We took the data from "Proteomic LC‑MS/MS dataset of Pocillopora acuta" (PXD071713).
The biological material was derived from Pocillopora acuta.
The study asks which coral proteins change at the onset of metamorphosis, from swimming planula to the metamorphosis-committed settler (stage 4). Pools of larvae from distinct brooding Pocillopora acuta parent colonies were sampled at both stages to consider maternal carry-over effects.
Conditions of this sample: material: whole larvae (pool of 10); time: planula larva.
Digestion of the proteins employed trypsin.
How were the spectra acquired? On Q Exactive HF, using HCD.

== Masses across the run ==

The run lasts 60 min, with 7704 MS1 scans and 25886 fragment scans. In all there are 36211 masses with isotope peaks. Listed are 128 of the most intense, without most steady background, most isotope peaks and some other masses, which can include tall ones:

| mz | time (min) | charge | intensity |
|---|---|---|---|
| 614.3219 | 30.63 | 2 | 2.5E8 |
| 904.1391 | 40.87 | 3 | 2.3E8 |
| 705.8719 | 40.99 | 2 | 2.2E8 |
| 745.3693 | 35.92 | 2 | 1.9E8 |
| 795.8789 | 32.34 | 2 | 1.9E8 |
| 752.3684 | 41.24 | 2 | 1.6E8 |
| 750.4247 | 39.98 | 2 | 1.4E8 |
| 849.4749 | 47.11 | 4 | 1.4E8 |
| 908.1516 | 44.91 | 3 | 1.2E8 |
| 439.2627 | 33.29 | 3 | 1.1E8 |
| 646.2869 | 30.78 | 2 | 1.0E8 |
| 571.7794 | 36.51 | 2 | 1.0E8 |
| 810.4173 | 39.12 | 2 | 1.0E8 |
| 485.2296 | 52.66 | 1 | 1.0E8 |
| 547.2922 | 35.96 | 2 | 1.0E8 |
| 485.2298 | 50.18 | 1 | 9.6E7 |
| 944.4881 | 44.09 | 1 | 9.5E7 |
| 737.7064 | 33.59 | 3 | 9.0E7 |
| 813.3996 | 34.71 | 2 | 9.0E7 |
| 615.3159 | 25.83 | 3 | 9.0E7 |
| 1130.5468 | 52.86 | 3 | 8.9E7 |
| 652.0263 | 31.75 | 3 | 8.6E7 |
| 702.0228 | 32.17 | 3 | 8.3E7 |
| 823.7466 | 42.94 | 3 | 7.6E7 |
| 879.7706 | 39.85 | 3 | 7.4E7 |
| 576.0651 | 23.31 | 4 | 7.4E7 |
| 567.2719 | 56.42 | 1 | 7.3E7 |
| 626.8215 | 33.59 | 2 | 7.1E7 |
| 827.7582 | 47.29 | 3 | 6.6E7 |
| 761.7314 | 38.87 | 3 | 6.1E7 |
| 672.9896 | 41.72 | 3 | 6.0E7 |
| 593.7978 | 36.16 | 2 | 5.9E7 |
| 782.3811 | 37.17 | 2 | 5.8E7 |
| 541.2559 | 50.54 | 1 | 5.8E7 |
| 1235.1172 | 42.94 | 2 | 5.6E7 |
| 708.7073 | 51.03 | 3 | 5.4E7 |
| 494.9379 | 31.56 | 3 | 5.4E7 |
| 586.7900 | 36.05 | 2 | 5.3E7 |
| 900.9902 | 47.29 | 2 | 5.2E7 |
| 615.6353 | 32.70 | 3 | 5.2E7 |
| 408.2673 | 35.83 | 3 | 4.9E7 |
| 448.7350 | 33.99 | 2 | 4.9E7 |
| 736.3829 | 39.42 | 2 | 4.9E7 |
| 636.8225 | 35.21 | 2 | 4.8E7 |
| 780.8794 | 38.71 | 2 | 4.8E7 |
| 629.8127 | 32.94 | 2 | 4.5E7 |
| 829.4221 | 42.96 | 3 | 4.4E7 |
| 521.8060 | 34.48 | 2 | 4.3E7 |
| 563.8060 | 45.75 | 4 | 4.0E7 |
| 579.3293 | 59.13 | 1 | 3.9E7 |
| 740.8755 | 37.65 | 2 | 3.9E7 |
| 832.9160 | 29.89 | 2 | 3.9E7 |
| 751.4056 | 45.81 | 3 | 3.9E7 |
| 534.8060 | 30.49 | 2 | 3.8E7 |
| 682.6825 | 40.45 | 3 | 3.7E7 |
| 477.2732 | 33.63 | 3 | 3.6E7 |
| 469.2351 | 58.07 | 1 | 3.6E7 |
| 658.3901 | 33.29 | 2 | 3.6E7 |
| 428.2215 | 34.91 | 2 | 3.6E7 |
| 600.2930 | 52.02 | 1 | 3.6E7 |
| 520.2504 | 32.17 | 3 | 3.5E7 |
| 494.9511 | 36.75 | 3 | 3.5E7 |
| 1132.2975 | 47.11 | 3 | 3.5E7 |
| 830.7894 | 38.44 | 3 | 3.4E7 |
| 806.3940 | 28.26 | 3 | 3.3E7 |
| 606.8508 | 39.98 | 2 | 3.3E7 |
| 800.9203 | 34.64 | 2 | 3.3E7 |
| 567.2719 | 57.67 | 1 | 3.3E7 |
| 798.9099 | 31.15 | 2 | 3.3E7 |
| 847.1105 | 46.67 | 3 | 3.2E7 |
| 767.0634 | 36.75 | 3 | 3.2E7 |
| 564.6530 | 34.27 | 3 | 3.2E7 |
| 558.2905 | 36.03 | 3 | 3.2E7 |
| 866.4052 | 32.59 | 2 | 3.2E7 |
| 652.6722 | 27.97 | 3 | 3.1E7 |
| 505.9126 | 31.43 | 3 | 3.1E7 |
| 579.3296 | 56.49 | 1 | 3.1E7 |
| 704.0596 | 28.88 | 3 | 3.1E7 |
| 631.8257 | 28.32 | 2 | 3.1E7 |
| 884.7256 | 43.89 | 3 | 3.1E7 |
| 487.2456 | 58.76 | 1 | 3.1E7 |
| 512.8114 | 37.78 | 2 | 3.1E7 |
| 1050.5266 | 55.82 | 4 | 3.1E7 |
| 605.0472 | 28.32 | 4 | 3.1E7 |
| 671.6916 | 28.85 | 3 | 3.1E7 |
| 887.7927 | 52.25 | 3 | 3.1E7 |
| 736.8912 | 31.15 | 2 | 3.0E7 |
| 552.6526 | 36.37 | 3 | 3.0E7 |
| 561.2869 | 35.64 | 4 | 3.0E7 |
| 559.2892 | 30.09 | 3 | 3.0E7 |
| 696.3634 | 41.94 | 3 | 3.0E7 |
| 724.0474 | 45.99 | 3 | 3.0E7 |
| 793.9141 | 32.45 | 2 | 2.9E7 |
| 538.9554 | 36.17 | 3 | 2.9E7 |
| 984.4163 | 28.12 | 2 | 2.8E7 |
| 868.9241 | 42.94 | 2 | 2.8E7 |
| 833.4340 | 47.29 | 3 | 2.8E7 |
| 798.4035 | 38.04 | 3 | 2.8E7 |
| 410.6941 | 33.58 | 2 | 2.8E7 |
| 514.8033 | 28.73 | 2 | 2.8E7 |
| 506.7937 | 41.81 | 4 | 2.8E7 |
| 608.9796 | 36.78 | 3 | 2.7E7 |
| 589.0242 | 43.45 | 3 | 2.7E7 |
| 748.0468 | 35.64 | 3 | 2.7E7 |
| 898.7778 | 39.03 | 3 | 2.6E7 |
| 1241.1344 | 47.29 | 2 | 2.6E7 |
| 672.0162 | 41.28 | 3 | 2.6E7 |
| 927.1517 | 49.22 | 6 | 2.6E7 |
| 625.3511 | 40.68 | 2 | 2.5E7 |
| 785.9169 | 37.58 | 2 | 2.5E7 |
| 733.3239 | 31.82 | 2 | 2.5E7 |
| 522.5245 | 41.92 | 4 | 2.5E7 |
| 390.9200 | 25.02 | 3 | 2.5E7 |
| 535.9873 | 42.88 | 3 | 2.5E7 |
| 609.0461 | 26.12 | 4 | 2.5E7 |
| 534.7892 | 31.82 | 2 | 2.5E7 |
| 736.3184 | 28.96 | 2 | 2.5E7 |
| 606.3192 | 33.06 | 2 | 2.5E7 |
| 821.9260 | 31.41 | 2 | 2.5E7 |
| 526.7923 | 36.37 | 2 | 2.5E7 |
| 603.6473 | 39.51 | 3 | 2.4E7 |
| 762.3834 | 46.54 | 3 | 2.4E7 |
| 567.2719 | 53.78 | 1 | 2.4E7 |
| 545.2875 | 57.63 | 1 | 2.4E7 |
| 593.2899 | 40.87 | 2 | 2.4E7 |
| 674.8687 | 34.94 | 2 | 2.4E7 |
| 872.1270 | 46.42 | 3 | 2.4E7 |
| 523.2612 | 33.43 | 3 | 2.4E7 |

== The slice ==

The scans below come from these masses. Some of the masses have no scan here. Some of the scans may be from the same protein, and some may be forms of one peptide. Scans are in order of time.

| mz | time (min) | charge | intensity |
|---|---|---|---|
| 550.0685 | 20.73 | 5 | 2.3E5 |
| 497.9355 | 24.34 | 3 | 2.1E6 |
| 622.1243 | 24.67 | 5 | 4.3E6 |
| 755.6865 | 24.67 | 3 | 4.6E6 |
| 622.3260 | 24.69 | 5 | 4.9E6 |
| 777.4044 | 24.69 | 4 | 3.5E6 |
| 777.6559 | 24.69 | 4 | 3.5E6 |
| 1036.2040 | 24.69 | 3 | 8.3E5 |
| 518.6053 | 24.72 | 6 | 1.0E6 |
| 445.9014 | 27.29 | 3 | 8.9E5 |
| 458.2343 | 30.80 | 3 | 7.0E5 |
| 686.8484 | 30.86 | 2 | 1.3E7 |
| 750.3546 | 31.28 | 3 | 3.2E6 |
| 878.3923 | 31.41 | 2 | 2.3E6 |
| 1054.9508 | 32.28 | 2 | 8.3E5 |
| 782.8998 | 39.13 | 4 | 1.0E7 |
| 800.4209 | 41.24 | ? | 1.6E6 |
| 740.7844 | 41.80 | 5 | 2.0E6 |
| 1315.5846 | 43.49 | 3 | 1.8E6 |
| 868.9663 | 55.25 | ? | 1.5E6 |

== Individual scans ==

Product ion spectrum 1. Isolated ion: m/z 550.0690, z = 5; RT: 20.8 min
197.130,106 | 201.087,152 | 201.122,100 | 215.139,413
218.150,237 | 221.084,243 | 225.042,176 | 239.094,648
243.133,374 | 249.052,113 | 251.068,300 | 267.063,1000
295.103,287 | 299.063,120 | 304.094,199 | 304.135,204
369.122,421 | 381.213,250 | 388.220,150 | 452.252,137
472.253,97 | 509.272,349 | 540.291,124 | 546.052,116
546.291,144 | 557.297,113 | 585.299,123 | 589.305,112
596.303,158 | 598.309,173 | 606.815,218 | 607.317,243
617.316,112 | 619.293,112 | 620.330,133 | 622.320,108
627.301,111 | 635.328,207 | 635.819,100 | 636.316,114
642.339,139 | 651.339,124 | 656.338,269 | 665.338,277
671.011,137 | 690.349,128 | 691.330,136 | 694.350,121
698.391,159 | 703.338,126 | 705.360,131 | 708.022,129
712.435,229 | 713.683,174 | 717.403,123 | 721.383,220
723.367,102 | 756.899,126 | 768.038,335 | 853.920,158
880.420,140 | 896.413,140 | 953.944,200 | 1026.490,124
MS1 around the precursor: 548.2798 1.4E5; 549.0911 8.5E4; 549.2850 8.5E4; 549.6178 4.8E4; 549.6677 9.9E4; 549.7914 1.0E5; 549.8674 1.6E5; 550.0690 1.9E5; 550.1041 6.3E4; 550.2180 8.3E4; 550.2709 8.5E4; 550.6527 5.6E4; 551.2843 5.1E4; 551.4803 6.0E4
Top candidate: IEAEYEIHIKHRHDFDDSGAYAK with an M+2 precursor
Probability: 0.90
Ions assigned:
| m/z | ion |
|---|---|
| 201.122 | y2-NH3 |
| 215.139 | a2 |
| 218.150 | y2 |
| 243.133 | b2 |
| 381.213 | y3 |
| 452.252 | y4 |
| 509.272 | y5 |
| 596.303 | y6 |
| 713.683 | y18+++ |
| 768.038 | y19+++ |
| 880.420 | y15++ |

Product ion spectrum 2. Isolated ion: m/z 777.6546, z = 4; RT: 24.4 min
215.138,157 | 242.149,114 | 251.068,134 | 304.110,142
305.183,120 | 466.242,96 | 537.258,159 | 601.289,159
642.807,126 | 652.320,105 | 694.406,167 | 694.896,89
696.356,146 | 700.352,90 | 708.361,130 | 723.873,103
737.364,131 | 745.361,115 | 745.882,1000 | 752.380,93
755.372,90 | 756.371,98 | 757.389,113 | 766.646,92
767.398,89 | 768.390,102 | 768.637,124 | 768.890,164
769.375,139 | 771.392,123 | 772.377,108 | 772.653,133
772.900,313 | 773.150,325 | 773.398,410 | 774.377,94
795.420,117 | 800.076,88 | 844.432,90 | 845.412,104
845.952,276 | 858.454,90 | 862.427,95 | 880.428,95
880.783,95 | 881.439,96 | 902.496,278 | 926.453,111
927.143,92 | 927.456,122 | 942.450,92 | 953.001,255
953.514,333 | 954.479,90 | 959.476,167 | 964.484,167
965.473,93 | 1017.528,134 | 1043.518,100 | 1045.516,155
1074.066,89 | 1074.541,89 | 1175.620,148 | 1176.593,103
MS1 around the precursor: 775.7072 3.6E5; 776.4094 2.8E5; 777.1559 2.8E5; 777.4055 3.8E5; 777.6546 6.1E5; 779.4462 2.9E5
Top candidate: TINHLEHNNQTLTSDKNRLTVELESAK with an M+2 precursor
Probability: 0.90
Ions assigned:
| m/z | ion |
|---|---|
| 215.138 | b2 |
| 305.183 | y3 |
| 466.242 | b4 |
| 537.258 | b9++ |
| 601.289 | b10++ |
| 642.807 | b11-H2O++ |
| 694.406 | y12++ |
| 708.361 | b6 |
| 772.653 | precursor-H2O++++ |
| 772.900 | precursor-NH3++++ |
| 773.150 | precursor-NH3++++ isotope |
| 773.398 | precursor-NH3++++ 2nd isotope |
| 795.420 | y14++ |
| 800.076 | y21+++ |
| 845.412 | b7 |
| 845.952 | y15++ |
| 858.454 | y8-H2O |
| 880.783 | y23+++ |
| 902.496 | y16++ |
| 942.450 | b8-NH3 |
| 953.001 | y17++ |
| 959.476 | b8 |
| 964.484 | y25+++ |
| 1074.066 | y19++ |

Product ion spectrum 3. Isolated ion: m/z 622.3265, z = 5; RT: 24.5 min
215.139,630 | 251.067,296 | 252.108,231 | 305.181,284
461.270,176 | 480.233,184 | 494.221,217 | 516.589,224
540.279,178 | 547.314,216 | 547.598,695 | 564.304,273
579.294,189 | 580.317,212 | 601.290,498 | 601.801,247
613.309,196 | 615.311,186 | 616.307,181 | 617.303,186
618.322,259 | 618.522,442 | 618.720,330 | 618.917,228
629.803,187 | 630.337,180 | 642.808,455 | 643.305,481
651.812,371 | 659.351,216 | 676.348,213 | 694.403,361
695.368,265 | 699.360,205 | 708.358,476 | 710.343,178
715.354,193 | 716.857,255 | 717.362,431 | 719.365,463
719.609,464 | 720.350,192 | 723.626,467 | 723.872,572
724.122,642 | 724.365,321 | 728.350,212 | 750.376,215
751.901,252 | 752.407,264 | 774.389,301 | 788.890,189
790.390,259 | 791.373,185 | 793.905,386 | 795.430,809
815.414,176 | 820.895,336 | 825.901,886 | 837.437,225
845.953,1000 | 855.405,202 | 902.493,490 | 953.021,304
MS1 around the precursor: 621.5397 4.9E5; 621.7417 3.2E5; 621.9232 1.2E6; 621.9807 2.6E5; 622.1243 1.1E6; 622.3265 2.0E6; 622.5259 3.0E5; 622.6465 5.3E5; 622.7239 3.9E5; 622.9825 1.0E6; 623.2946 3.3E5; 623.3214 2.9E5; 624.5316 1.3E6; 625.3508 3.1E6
Top candidate: TINHLEHNNQTLTSDKNRLTVELESAK with an M+2 precursor
Probability: 0.98
Ions assigned:
| m/z | ion |
|---|---|
| 215.139 | b2 |
| 252.108 | int(NH) |
| 305.181 | y3 |
| 480.233 | b8++ |
| 547.314 | y5 |
| 564.304 | y15+++ |
| 601.290 | b10++ |
| 616.307 | b16+++ |
| 618.322 | precursor-H2O^5 |
| 618.522 | precursor-NH3^5 |
| 618.720 | precursor-NH3^5 isotope |
| 618.917 | precursor-NH3^5 2nd isotope |
| 642.808 | b11-H2O++ |
| 643.305 | b11-NH3++ |
| 651.812 | b11++ |
| 676.348 | y6 |
| 694.403 | y12++ |
| 699.360 | b12-H2O++ |
| 708.358 | b6 |
| 750.376 | b13-NH3++ |
| 751.901 | y13++ |
| 752.407 | y13++ isotope |
| 795.430 | y14++ |
| 837.437 | y15-NH3++ |
| 845.953 | y15++ |
| 902.493 | y16++ |
| 953.021 | y17++ |

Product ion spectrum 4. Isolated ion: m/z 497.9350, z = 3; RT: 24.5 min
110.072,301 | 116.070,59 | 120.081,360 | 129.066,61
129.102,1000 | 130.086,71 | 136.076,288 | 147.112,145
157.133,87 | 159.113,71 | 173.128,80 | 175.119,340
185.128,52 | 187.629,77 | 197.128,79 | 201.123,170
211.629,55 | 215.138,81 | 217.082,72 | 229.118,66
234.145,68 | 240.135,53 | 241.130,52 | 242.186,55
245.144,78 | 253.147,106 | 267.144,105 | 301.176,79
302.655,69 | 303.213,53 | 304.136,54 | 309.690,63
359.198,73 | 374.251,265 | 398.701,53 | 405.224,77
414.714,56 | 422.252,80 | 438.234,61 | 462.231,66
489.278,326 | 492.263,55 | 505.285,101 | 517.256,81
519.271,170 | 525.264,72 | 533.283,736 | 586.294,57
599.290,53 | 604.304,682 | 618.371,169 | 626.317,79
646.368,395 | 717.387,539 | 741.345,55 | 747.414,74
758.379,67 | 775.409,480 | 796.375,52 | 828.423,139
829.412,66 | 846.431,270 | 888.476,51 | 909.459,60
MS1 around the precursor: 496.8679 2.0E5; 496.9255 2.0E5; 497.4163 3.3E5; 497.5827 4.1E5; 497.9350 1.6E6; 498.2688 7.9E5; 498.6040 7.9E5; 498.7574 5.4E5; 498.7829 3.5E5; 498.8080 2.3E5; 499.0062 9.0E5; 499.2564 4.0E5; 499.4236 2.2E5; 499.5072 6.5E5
Top candidate: TRFQIELDDAKR
Probability: 0.99
Ions assigned:
| m/z | ion |
|---|---|
| 120.081 | F immonium |
| 175.119 | y1 |
| 187.629 | y3++ |
| 201.123 | int(LD-CO) |
| 229.118 | int(LD) |
| 241.130 | b2-NH3 |
| 245.144 | y4++ |
| 267.144 | b4++ |
| 302.655 | y5++ |
| 303.213 | y2 |
| 359.198 | y6++ |
| 374.251 | y3 |
| 405.224 | b3 |
| 414.714 | y7-H2O++ |
| 489.278 | y4 |
| 492.263 | precursor-NH3+++ |
| 505.285 | a4 |
| 533.283 | b4 |
| 586.294 | y5-H2O |
| 604.304 | y5 |
| 618.371 | a5 |
| 646.368 | b5 |
| 717.387 | y6 |
| 747.414 | a6 |
| 758.379 | b6-NH3 |
| 775.409 | b6 |
| 828.423 | y7-H2O |
| 829.412 | y7-NH3 |
| 846.431 | y7 |
Probably co-isolated: KLSDASGHLQITDTSGFSK, 4+, precursor 498.76. Ions: y1 147.112, y2 234.145, b2 242.186, y4 438.234, y5 525.264, y6 626.317, y7 741.345

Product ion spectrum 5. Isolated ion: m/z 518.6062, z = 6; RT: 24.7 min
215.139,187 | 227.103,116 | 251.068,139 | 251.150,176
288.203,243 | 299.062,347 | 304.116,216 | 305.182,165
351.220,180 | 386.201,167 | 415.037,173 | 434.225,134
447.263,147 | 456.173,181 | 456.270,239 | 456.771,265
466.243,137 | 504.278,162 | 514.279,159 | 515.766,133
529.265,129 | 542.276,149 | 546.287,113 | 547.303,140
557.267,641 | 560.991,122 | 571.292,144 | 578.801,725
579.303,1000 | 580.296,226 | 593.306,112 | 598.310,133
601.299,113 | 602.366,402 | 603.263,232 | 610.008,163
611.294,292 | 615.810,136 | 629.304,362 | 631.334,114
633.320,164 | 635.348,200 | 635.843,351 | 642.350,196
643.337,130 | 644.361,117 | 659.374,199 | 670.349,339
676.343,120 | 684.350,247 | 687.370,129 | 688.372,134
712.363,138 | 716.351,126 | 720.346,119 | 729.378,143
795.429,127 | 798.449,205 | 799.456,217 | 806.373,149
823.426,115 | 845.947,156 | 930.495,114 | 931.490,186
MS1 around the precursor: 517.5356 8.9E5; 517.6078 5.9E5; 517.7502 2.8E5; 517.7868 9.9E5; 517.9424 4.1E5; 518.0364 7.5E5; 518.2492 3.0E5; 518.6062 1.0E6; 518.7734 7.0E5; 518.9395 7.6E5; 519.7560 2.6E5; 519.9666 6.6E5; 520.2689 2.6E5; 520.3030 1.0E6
Top candidate: TINHLEHNNQTLTSDKNRLTVELESAK with an M+1 precursor
Probability: 0.85
Alternatives: something unlisted (0.15)
Ions assigned:
| m/z | ion |
|---|---|
| 215.139 | b2 |
| 305.182 | y3 |
| 434.225 | y4 |
| 466.243 | b4 |
| 547.303 | y5 |
| 601.299 | b10++ |
| 676.343 | y6 |
| 795.429 | y14++ |
| 845.947 | y15++ |

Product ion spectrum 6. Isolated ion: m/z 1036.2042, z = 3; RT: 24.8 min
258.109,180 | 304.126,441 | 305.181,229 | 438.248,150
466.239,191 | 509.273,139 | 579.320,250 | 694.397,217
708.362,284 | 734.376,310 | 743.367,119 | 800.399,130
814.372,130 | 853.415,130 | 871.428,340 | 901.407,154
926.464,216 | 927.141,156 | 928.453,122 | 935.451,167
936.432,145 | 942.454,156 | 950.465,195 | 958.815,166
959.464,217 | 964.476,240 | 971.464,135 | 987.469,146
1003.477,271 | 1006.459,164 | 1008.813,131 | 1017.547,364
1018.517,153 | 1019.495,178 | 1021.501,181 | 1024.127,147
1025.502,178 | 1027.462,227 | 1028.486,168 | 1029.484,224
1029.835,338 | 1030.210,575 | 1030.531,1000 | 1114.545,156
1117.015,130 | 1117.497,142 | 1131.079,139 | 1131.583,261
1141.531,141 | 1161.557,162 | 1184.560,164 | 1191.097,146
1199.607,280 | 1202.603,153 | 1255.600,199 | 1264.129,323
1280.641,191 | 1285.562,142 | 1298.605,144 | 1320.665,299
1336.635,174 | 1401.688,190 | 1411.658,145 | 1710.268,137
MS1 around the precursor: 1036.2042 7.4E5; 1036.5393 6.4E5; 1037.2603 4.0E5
Top candidate: TINHLEHNNQTLTSDKNRLTVELESAK with an M+1 precursor
Probability: 0.90
Ions assigned:
| m/z | ion |
|---|---|
| 305.181 | y3 |
| 466.239 | b4 |
| 579.320 | b5 |
| 694.397 | y12++ |
| 708.362 | b6 |
| 926.464 | y24+++ |
| 959.464 | b8 |
| 1131.079 | y20++ |
| 1131.583 | y20++ isotope |
| 1191.097 | y21-NH3++ |
| 1199.607 | y21++ |
| 1255.600 | y22-NH3++ |
| 1264.129 | y22++ |
| 1320.665 | y23++ |

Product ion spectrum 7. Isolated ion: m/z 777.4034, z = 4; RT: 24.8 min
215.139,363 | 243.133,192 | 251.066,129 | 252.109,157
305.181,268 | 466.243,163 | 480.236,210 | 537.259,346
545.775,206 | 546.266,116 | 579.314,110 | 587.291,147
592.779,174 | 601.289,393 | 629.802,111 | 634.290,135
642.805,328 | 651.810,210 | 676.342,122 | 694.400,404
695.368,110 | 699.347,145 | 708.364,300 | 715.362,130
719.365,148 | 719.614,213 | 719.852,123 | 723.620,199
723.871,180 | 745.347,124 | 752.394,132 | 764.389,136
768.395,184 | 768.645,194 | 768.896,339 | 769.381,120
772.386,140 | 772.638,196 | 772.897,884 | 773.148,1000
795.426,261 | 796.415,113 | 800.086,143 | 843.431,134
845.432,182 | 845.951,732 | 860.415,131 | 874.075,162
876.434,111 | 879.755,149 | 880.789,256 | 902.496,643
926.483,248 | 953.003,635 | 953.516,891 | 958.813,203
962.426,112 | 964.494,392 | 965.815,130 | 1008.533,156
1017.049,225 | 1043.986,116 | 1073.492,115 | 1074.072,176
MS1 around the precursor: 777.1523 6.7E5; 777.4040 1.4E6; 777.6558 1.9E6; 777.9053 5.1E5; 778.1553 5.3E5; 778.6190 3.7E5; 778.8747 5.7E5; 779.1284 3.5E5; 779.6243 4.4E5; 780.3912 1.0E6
Top candidate: TINHLEHNNQTLTSDKNRLTVELESAK with an M+1 precursor
Probability: 0.99
Ions assigned:
| m/z | ion |
|---|---|
| 215.139 | b2 |
| 243.133 | int(LE) |
| 252.109 | int(NH) |
| 305.181 | y3 |
| 466.243 | b4 |
| 480.236 | b8++ |
| 537.259 | b9++ |
| 579.314 | b5 |
| 592.779 | b10-NH3++ |
| 601.289 | b10++ |
| 642.805 | b11-H2O++ |
| 651.810 | b11++ |
| 676.342 | y6 |
| 694.400 | y12++ |
| 699.347 | b12-H2O++ |
| 708.364 | b6 |
| 723.620 | y25++++ |
| 723.871 | y25++++ isotope |
| 772.638 | precursor-H2O++++ |
| 772.897 | precursor-NH3++++ |
| 773.148 | precursor-NH3++++ isotope |
| 795.426 | y14++ |
| 800.086 | y21+++ |
| 845.432 | b7 |
| 845.951 | y15++ |
| 880.789 | y23+++ |
| 902.496 | y16++ |
| 926.483 | y24+++ |
| 953.003 | y17++ |
| 964.494 | y25+++ |
| 1008.533 | y18-NH3++ |
| 1017.049 | y18++ |
| 1073.492 | b9 |
| 1074.072 | y19++ |

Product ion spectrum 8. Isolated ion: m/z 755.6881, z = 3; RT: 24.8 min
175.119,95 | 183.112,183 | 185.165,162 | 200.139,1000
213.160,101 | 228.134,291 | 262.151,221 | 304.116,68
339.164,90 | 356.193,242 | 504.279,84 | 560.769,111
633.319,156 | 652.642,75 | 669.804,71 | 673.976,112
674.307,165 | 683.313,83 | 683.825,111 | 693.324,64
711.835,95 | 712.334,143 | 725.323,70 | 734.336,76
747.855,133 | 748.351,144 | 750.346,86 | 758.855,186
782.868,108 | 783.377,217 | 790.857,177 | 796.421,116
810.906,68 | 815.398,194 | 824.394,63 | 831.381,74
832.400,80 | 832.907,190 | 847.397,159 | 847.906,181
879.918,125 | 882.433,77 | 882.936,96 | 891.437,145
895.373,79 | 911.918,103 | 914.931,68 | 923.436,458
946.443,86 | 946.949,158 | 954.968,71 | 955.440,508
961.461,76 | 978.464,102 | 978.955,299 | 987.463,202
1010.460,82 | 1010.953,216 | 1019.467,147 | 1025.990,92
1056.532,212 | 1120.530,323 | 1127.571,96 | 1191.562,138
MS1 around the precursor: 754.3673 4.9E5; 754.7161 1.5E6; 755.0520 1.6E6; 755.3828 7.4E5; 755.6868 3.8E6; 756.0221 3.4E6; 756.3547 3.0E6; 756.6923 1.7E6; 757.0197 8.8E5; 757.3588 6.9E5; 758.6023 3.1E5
Top candidate: NLQSELNQM[Oxidation]APKM[Oxidation]DELESR
Probability: 0.99
Ions assigned:
| m/z | ion |
|---|---|
| 175.119 | y1 |
| 200.139 | a2 |
| 228.134 | b2 |
| 262.151 | y2 |
| 339.164 | b3-NH3 |
| 356.193 | b3 |
| 504.279 | y4 |
| 560.769 | y9++ |
| 633.319 | y5 |
| 669.804 | y11++ |
| 725.323 | y12-NH3++ |
| 748.351 | y6 |
| 750.346 | b13-H2O++ |
| 758.855 | y13-CH4SO++ |
| 790.857 | y13++ |
| 815.398 | y14-CH4SO++ |
| 831.381 | y7-CH4SO |
| 847.397 | y14++ |
| 847.906 | y14++ isotope |
| 879.918 | y15-CH4SO++ |
| 895.373 | y7 |
| 911.918 | y15++ |
| 923.436 | y16-CH4SO++ |
| 955.440 | y16++ |
| 987.463 | y17-CH4SO++ |
| 1010.460 | y17-H2O++ |
| 1010.953 | y17-NH3++ |
| 1019.467 | y17++ |
| 1056.532 | y9-CH4SO |
| 1120.530 | y9 |
| 1127.571 | y10-CH4SO |
| 1191.562 | y10 |

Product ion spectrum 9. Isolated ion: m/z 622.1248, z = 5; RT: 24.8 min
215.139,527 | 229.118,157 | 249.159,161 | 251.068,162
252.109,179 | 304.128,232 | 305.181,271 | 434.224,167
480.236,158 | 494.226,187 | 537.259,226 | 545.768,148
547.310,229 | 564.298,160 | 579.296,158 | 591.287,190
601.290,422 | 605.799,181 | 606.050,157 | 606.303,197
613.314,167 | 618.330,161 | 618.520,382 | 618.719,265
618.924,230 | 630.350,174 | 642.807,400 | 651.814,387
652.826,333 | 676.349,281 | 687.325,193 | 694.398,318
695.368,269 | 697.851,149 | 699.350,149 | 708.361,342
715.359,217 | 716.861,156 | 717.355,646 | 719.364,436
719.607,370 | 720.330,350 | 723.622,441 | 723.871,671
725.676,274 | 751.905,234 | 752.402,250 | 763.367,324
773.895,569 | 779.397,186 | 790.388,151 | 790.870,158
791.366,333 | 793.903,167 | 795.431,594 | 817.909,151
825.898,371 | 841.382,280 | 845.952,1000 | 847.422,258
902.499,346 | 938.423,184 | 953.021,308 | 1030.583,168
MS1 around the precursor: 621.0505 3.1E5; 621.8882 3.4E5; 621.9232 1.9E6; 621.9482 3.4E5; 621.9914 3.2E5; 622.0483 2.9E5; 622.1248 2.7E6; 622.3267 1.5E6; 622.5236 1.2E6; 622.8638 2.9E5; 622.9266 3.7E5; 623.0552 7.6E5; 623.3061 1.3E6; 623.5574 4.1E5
Top candidate: TINHLEHNNQTLTSDKNRLTVELESAK with an M+1 precursor
Probability: 0.99
Ions assigned:
| m/z | ion |
|---|---|
| 215.139 | b2 |
| 229.118 | int(VE) |
| 252.109 | int(NH) |
| 305.181 | y3 |
| 434.224 | y4 |
| 480.236 | b8++ |
| 537.259 | b9++ |
| 547.310 | y5 |
| 564.298 | y15+++ |
| 601.290 | b10++ |
| 618.330 | precursor-H2O^5 |
| 618.520 | precursor-NH3^5 |
| 618.719 | precursor-NH3^5 isotope |
| 618.924 | precursor-NH3^5 2nd isotope |
| 630.350 | y11++ |
| 642.807 | b11-H2O++ |
| 651.814 | b11++ |
| 676.349 | y6 |
| 694.398 | y12++ |
| 699.350 | b12-H2O++ |
| 708.361 | b6 |
| 751.905 | y13++ |
| 752.402 | y13++ isotope |
| 795.431 | y14++ |
| 845.952 | y15++ |
| 902.499 | y16++ |
| 953.021 | y17++ |

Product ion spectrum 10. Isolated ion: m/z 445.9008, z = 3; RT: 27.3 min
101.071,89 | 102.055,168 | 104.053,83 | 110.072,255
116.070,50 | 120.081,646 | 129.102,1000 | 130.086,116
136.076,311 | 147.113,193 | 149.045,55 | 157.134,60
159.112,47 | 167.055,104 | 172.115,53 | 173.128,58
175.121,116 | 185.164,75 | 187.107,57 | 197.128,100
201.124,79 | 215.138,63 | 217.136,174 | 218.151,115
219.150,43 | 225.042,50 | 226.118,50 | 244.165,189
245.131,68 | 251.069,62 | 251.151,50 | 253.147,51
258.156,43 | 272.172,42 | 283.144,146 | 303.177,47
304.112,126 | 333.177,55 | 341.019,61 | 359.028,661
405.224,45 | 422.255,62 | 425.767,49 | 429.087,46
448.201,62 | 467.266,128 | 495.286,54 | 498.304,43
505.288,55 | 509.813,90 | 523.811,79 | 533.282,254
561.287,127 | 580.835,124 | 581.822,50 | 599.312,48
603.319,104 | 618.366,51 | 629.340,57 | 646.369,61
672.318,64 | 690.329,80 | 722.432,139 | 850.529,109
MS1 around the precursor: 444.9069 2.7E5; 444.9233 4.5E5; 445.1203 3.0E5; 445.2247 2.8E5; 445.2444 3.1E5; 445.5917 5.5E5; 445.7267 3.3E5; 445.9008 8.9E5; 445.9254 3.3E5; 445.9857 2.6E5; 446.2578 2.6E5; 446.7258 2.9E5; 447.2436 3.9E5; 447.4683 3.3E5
Compared with scan 4, this peptide measures about 156.10 Da lighter. Recurring here: that scan's b3, b4 and b5. Moved by the same mass: scan 4's y2 to 147.113 (y1 here), y3 to 218.151 (y2 here), y4 to 333.177 (y3 here), y5 to 448.201 (y4 here), y6 to 561.287 (y5 here).
Top candidate: TRFQIELDDAK
Probability: 0.99
Ions assigned:
| m/z | ion |
|---|---|
| 101.071 | Q immonium |
| 102.055 | E immonium |
| 120.081 | F immonium |
| 129.102 | y1-H2O |
| 130.086 | y1-NH3 |
| 147.113 | y1 |
| 201.124 | y2-NH3 |
| 218.151 | y2 |
| 258.156 | b2 |
| 333.177 | y3 |
| 405.224 | b3 |
| 448.201 | y4 |
| 505.288 | a4 |
| 533.282 | b4 |
| 561.287 | y5 |
| 629.340 | b5-NH3 |
| 646.369 | b5 |
| 672.318 | y6-H2O |
| 690.329 | y6 |

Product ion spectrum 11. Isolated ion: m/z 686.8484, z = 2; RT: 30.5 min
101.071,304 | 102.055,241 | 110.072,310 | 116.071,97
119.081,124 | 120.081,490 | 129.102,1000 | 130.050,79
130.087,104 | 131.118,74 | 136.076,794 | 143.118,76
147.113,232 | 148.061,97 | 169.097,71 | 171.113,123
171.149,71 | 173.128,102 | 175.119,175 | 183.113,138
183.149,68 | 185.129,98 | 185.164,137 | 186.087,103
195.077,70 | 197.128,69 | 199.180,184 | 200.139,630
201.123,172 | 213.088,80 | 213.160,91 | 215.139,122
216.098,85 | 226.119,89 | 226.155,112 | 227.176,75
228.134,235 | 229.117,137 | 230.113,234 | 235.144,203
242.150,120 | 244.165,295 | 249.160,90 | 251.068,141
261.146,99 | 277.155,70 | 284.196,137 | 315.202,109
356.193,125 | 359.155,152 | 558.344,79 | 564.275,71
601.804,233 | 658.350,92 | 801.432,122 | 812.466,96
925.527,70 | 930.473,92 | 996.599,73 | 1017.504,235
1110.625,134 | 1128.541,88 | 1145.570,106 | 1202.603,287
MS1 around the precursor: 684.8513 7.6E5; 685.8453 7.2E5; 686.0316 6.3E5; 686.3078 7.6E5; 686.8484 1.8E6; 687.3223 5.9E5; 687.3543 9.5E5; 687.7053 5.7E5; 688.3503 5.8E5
Top candidate: NLQSELNQMAPK
Probability: 0.99
Ions assigned:
| m/z | ion |
|---|---|
| 101.071 | Q immonium |
| 102.055 | E immonium |
| 129.102 | y1-H2O |
| 130.087 | y1-NH3 |
| 147.113 | y1 |
| 200.139 | a2 |
| 226.155 | y2-H2O |
| 228.134 | b2 |
| 244.165 | y2 |
| 315.202 | y3 |
| 356.193 | b3 |
| 564.275 | y10-H2O++ |
| 801.432 | y7 |
| 930.473 | y8 |
| 1017.504 | y9 |
| 1128.541 | y10-NH3 |
| 1145.570 | y10 |

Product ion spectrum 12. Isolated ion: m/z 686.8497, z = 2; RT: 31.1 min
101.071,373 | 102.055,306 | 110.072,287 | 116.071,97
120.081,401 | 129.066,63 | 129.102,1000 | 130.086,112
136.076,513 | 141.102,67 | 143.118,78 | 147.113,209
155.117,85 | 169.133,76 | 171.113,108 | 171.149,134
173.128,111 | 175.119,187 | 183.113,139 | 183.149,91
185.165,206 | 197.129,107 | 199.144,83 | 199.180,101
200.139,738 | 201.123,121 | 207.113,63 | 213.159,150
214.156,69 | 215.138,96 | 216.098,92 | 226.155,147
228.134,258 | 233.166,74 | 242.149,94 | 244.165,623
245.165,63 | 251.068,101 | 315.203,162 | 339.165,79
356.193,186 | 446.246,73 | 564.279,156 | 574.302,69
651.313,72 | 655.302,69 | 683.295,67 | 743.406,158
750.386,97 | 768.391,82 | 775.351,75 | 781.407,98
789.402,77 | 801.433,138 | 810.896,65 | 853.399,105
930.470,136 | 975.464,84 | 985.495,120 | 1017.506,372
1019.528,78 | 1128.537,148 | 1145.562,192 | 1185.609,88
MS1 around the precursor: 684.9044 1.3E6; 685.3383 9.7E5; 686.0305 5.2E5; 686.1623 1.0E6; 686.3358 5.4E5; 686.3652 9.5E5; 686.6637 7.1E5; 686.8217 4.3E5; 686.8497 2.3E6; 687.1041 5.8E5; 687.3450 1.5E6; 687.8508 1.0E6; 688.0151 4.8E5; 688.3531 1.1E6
The same precursor as scan 11. The peaks in common include scan 11's b3, y1, y2, y3, y7, y8, y9 and y10.
Top candidate: NLQSELNQMAPK
Probability: 0.99
Ions assigned:
| m/z | ion |
|---|---|
| 101.071 | Q immonium |
| 102.055 | E immonium |
| 129.102 | y1-H2O |
| 130.086 | y1-NH3 |
| 147.113 | y1 |
| 200.139 | a2 |
| 226.155 | y2-H2O |
| 228.134 | b2 |
| 244.165 | y2 |
| 315.203 | y3 |
| 339.165 | b3-NH3 |
| 356.193 | b3 |
| 446.246 | y4 |
| 564.279 | y10-H2O++ |
| 574.302 | y5 |
| 801.433 | y7 |
| 930.470 | y8 |
| 1017.506 | y9 |
| 1128.537 | y10-NH3 |
| 1145.562 | y10 |

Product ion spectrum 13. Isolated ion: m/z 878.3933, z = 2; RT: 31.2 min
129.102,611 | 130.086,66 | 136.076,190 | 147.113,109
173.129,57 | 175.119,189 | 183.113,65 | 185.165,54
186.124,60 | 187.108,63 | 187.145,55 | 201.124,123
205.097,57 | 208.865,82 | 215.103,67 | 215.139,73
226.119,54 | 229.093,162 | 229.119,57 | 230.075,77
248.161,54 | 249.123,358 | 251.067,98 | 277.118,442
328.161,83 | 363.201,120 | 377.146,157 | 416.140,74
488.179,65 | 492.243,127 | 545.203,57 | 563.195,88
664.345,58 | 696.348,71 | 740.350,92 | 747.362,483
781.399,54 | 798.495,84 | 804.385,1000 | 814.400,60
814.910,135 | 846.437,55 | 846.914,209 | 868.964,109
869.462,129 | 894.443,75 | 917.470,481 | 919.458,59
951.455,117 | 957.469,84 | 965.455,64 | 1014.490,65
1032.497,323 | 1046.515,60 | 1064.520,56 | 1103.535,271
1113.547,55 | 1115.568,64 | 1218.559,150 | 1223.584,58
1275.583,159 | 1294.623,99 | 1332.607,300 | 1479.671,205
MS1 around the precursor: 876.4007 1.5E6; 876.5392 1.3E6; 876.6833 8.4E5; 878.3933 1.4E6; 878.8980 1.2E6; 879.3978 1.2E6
Top candidate: FEFGGDADLGPSAESTR
Probability: 0.99
Ions assigned:
| m/z | ion |
|---|---|
| 175.119 | y1 |
| 201.124 | int(DL-CO) |
| 205.097 | int(FG) |
| 229.119 | int(DL) |
| 230.075 | int(GGD) |
| 249.123 | a2 |
| 277.118 | b2 |
| 363.201 | y3 |
| 377.146 | int(FGGD) |
| 492.243 | y4 |
| 747.362 | y7 |
| 804.385 | y8 |
| 917.470 | y9 |
| 1014.490 | y10-H2O |
| 1032.497 | y10 |
| 1103.535 | y11 |
| 1218.559 | y12 |
| 1275.583 | y13 |
| 1332.607 | y14 |
| 1479.671 | y15 |

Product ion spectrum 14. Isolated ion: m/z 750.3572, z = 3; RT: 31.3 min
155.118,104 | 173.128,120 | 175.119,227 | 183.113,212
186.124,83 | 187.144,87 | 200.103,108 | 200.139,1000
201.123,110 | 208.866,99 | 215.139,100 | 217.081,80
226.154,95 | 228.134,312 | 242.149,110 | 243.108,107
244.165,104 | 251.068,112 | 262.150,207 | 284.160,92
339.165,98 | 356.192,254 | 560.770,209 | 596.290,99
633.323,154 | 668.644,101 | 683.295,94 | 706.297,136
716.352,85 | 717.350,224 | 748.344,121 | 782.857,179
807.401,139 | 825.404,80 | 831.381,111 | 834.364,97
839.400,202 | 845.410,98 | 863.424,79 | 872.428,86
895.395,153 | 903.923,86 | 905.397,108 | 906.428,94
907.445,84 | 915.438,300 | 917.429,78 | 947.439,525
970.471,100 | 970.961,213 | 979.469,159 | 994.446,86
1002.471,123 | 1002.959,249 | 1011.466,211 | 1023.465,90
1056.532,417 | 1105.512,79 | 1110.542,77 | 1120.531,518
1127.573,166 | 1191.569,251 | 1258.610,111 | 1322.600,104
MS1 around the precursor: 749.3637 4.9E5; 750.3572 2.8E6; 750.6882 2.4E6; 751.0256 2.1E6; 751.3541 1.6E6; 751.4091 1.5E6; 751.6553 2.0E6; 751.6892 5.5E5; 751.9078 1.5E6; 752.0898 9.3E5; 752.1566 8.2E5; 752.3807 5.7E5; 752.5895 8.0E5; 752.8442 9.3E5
Relative to scan 8, this peptide measures about 15.99 Da lighter. The peaks in common include scan 8's b3, y1, y2, y5, y6, y9, y9++ and y10. Shifted by that mass, divided by the ion's charge: scan 8's y13++ to 782.857, y14++ to 839.400, y15++ to 903.923, y16++ to 947.439, y17++ to 1011.466.
Top candidate: NLQSELNQMAPKM[Oxidation]DELESR
Probability: 0.99
Ions assigned:
| m/z | ion |
|---|---|
| 175.119 | y1 |
| 200.139 | a2 |
| 217.081 | int(SE) |
| 226.154 | int(PK) |
| 228.134 | b2 |
| 242.149 | int(LQ) |
| 243.108 | int(NQ) |
| 262.150 | y2 |
| 339.165 | b3-NH3 |
| 356.192 | b3 |
| 560.770 | y9++ |
| 596.290 | y10++ |
| 633.323 | y5 |
| 748.344 | y6 |
| 782.857 | y13++ |
| 807.401 | y14-CH4SO++ |
| 831.381 | y7-CH4SO |
| 839.400 | y14++ |
| 895.395 | y7 |
| 903.923 | y15++ |
| 915.438 | y16-CH4SO++ |
| 947.439 | y16++ |
| 979.469 | y17-CH4SO++ |
| 994.446 | b17++ |
| 1002.471 | y17-H2O++ |
| 1002.959 | y17-NH3++ |
| 1011.466 | y17++ |
| 1023.465 | y8 |
| 1056.532 | y9-CH4SO |
| 1120.531 | y9 |
| 1127.573 | y10-CH4SO |
| 1191.569 | y10 |
| 1258.610 | y11-CH4SO |
| 1322.600 | y11 |

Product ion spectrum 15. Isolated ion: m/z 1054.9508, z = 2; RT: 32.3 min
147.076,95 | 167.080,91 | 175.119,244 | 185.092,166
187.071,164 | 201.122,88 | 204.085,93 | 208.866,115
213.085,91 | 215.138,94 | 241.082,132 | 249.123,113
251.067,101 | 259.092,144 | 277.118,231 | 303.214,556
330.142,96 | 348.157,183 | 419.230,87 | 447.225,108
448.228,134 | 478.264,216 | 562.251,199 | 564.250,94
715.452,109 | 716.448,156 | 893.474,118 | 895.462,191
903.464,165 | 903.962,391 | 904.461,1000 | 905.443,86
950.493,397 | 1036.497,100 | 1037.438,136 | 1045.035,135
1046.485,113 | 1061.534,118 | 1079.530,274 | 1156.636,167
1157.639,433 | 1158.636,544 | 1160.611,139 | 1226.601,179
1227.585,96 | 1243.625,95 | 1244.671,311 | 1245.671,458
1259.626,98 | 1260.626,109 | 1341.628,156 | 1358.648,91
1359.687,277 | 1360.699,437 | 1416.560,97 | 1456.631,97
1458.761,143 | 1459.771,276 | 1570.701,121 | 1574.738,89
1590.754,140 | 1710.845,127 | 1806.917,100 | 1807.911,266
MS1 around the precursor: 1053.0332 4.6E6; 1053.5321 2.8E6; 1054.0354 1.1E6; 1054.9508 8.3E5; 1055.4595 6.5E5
Top candidate: FEFDNDDFEGGGTTVTTRT
Probability: 0.99
Ions assigned:
| m/z | ion |
|---|---|
| 249.123 | a2 |
| 277.118 | b2 |
| 478.264 | y4 |
| 893.474 | y9 |
| 950.493 | y10 |
| 1061.534 | y11-H2O |
| 1079.530 | y11 |
| 1226.601 | y12 |
| 1341.628 | y13 |
| 1456.631 | y14 |
| 1570.701 | y15 |

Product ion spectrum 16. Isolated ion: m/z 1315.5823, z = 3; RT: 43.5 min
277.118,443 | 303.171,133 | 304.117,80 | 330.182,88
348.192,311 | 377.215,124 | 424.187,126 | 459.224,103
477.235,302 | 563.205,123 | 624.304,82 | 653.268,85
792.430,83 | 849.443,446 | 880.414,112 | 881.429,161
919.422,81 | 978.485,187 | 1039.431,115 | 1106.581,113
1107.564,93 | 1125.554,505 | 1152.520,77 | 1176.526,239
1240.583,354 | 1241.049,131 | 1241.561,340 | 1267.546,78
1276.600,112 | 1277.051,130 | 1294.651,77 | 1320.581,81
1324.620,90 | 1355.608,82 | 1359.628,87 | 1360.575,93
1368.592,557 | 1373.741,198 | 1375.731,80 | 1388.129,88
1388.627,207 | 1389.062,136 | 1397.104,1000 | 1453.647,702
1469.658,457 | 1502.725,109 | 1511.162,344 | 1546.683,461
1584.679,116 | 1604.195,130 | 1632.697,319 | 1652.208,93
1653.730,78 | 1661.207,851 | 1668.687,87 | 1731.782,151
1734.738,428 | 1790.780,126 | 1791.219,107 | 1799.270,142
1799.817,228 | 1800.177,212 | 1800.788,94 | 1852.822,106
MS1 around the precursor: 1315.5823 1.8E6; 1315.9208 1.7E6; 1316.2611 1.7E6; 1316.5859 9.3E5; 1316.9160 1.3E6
Top candidate: SLFEFGGDADLGPSAESTRFEFDNDDFEGGGTTVTTR
Probability: 0.99
Ions assigned:
| m/z | ion |
|---|---|
| 277.118 | int(FE) |
| 330.182 | b3-H2O |
| 348.192 | b3 |
| 377.215 | y3 |
| 424.187 | int(FEF) |
| 459.224 | b4-H2O |
| 477.235 | b4 |
| 624.304 | b5 |
| 792.430 | y8 |
| 849.443 | y9 |
| 978.485 | y10 |
| 1039.431 | b10 |
| 1107.564 | y11-H2O |
| 1125.554 | y11 |
| 1152.520 | b11 |
| 1176.526 | y21++ |
| 1240.583 | y12 |
| 1241.049 | y22++ |
| 1241.561 | y22++ isotope |
| 1267.546 | y23-H2O++ |
| 1355.608 | y13 |
| 1368.592 | y25++ |
| 1388.129 | y26-H2O++ |
| 1388.627 | y26-NH3++ |
| 1397.104 | y26++ |
| 1453.647 | y27++ |
| 1469.658 | y14 |
| 1511.162 | y28++ |
| 1546.683 | y29++ |
| 1584.679 | y15 |
| 1604.195 | y30++ |
| 1632.697 | y31++ |
| 1652.208 | y32-H2O++ |
| 1661.207 | y32++ |
| 1734.738 | y33++ |
| 1790.780 | y34-NH3++ |
| 1799.270 | y34++ |

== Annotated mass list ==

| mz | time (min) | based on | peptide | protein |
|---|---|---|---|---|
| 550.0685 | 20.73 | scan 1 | IEAEYEIHIKHRHDFDDSGAYAK with an M+2 precursor | Uncharacterized protein (A0A3M6T619) |
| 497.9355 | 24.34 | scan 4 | TRFQIELDDAKR | Uncharacterized protein (A0A3M6T619) |
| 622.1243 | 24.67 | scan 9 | TINHLEHNNQTLTSDKNRLTVELESAK with an M+1 precursor | Uncharacterized protein (A0A3M6T619) |
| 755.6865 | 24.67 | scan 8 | NLQSELNQM[Oxidation]APKM[Oxidation]DELESR | Uncharacterized protein (A0A3M6T619) |
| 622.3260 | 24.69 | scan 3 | TINHLEHNNQTLTSDKNRLTVELESAK with an M+2 precursor | Uncharacterized protein (A0A3M6T619) |
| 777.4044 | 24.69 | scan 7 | TINHLEHNNQTLTSDKNRLTVELESAK with an M+1 precursor | Uncharacterized protein (A0A3M6T619) |
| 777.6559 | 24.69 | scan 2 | TINHLEHNNQTLTSDKNRLTVELESAK with an M+2 precursor | Uncharacterized protein (A0A3M6T619) |
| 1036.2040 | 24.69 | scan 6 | TINHLEHNNQTLTSDKNRLTVELESAK with an M+1 precursor | Uncharacterized protein (A0A3M6T619) |
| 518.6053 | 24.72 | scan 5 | TINHLEHNNQTLTSDKNRLTVELESAK with an M+1 precursor | Uncharacterized protein (A0A3M6T619) |
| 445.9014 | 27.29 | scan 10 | TRFQIELDDAK | Uncharacterized protein (A0A3M6T619) |
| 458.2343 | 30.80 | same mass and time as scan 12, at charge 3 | NLQSELNQMAPK | Uncharacterized protein (A0A3M6T619) |
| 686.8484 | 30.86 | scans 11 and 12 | NLQSELNQMAPK | Uncharacterized protein (A0A3M6T619) |
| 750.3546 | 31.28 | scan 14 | NLQSELNQMAPKM[Oxidation]DELESR | Uncharacterized protein (A0A3M6T619) |
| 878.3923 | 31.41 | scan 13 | FEFGGDADLGPSAESTR | Uncharacterized protein (A0A3M6T619) |
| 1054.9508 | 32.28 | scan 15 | FEFDNDDFEGGGTTVTTRT | Uncharacterized protein (A0A3M6T619) |
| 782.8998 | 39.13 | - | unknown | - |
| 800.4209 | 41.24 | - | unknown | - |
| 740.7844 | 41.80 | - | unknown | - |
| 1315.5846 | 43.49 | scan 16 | SLFEFGGDADLGPSAESTRFEFDNDDFEGGGTTVTTR | Uncharacterized protein (A0A3M6T619) |
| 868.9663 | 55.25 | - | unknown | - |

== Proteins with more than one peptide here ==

- Scans 1, 2, 3, 4, 5, 6, 7, 8, 9, 10, 11, 12, 13, 14, 15 and 16: 9 peptides of Uncharacterized protein (pdam_00001018, A0A3M6T619, Pocillopora damicornis). These scans cover residues 2316-2334, 2343-2354, 2436-2462, 2496-2518 and 2734-2771 of its 2782 residues.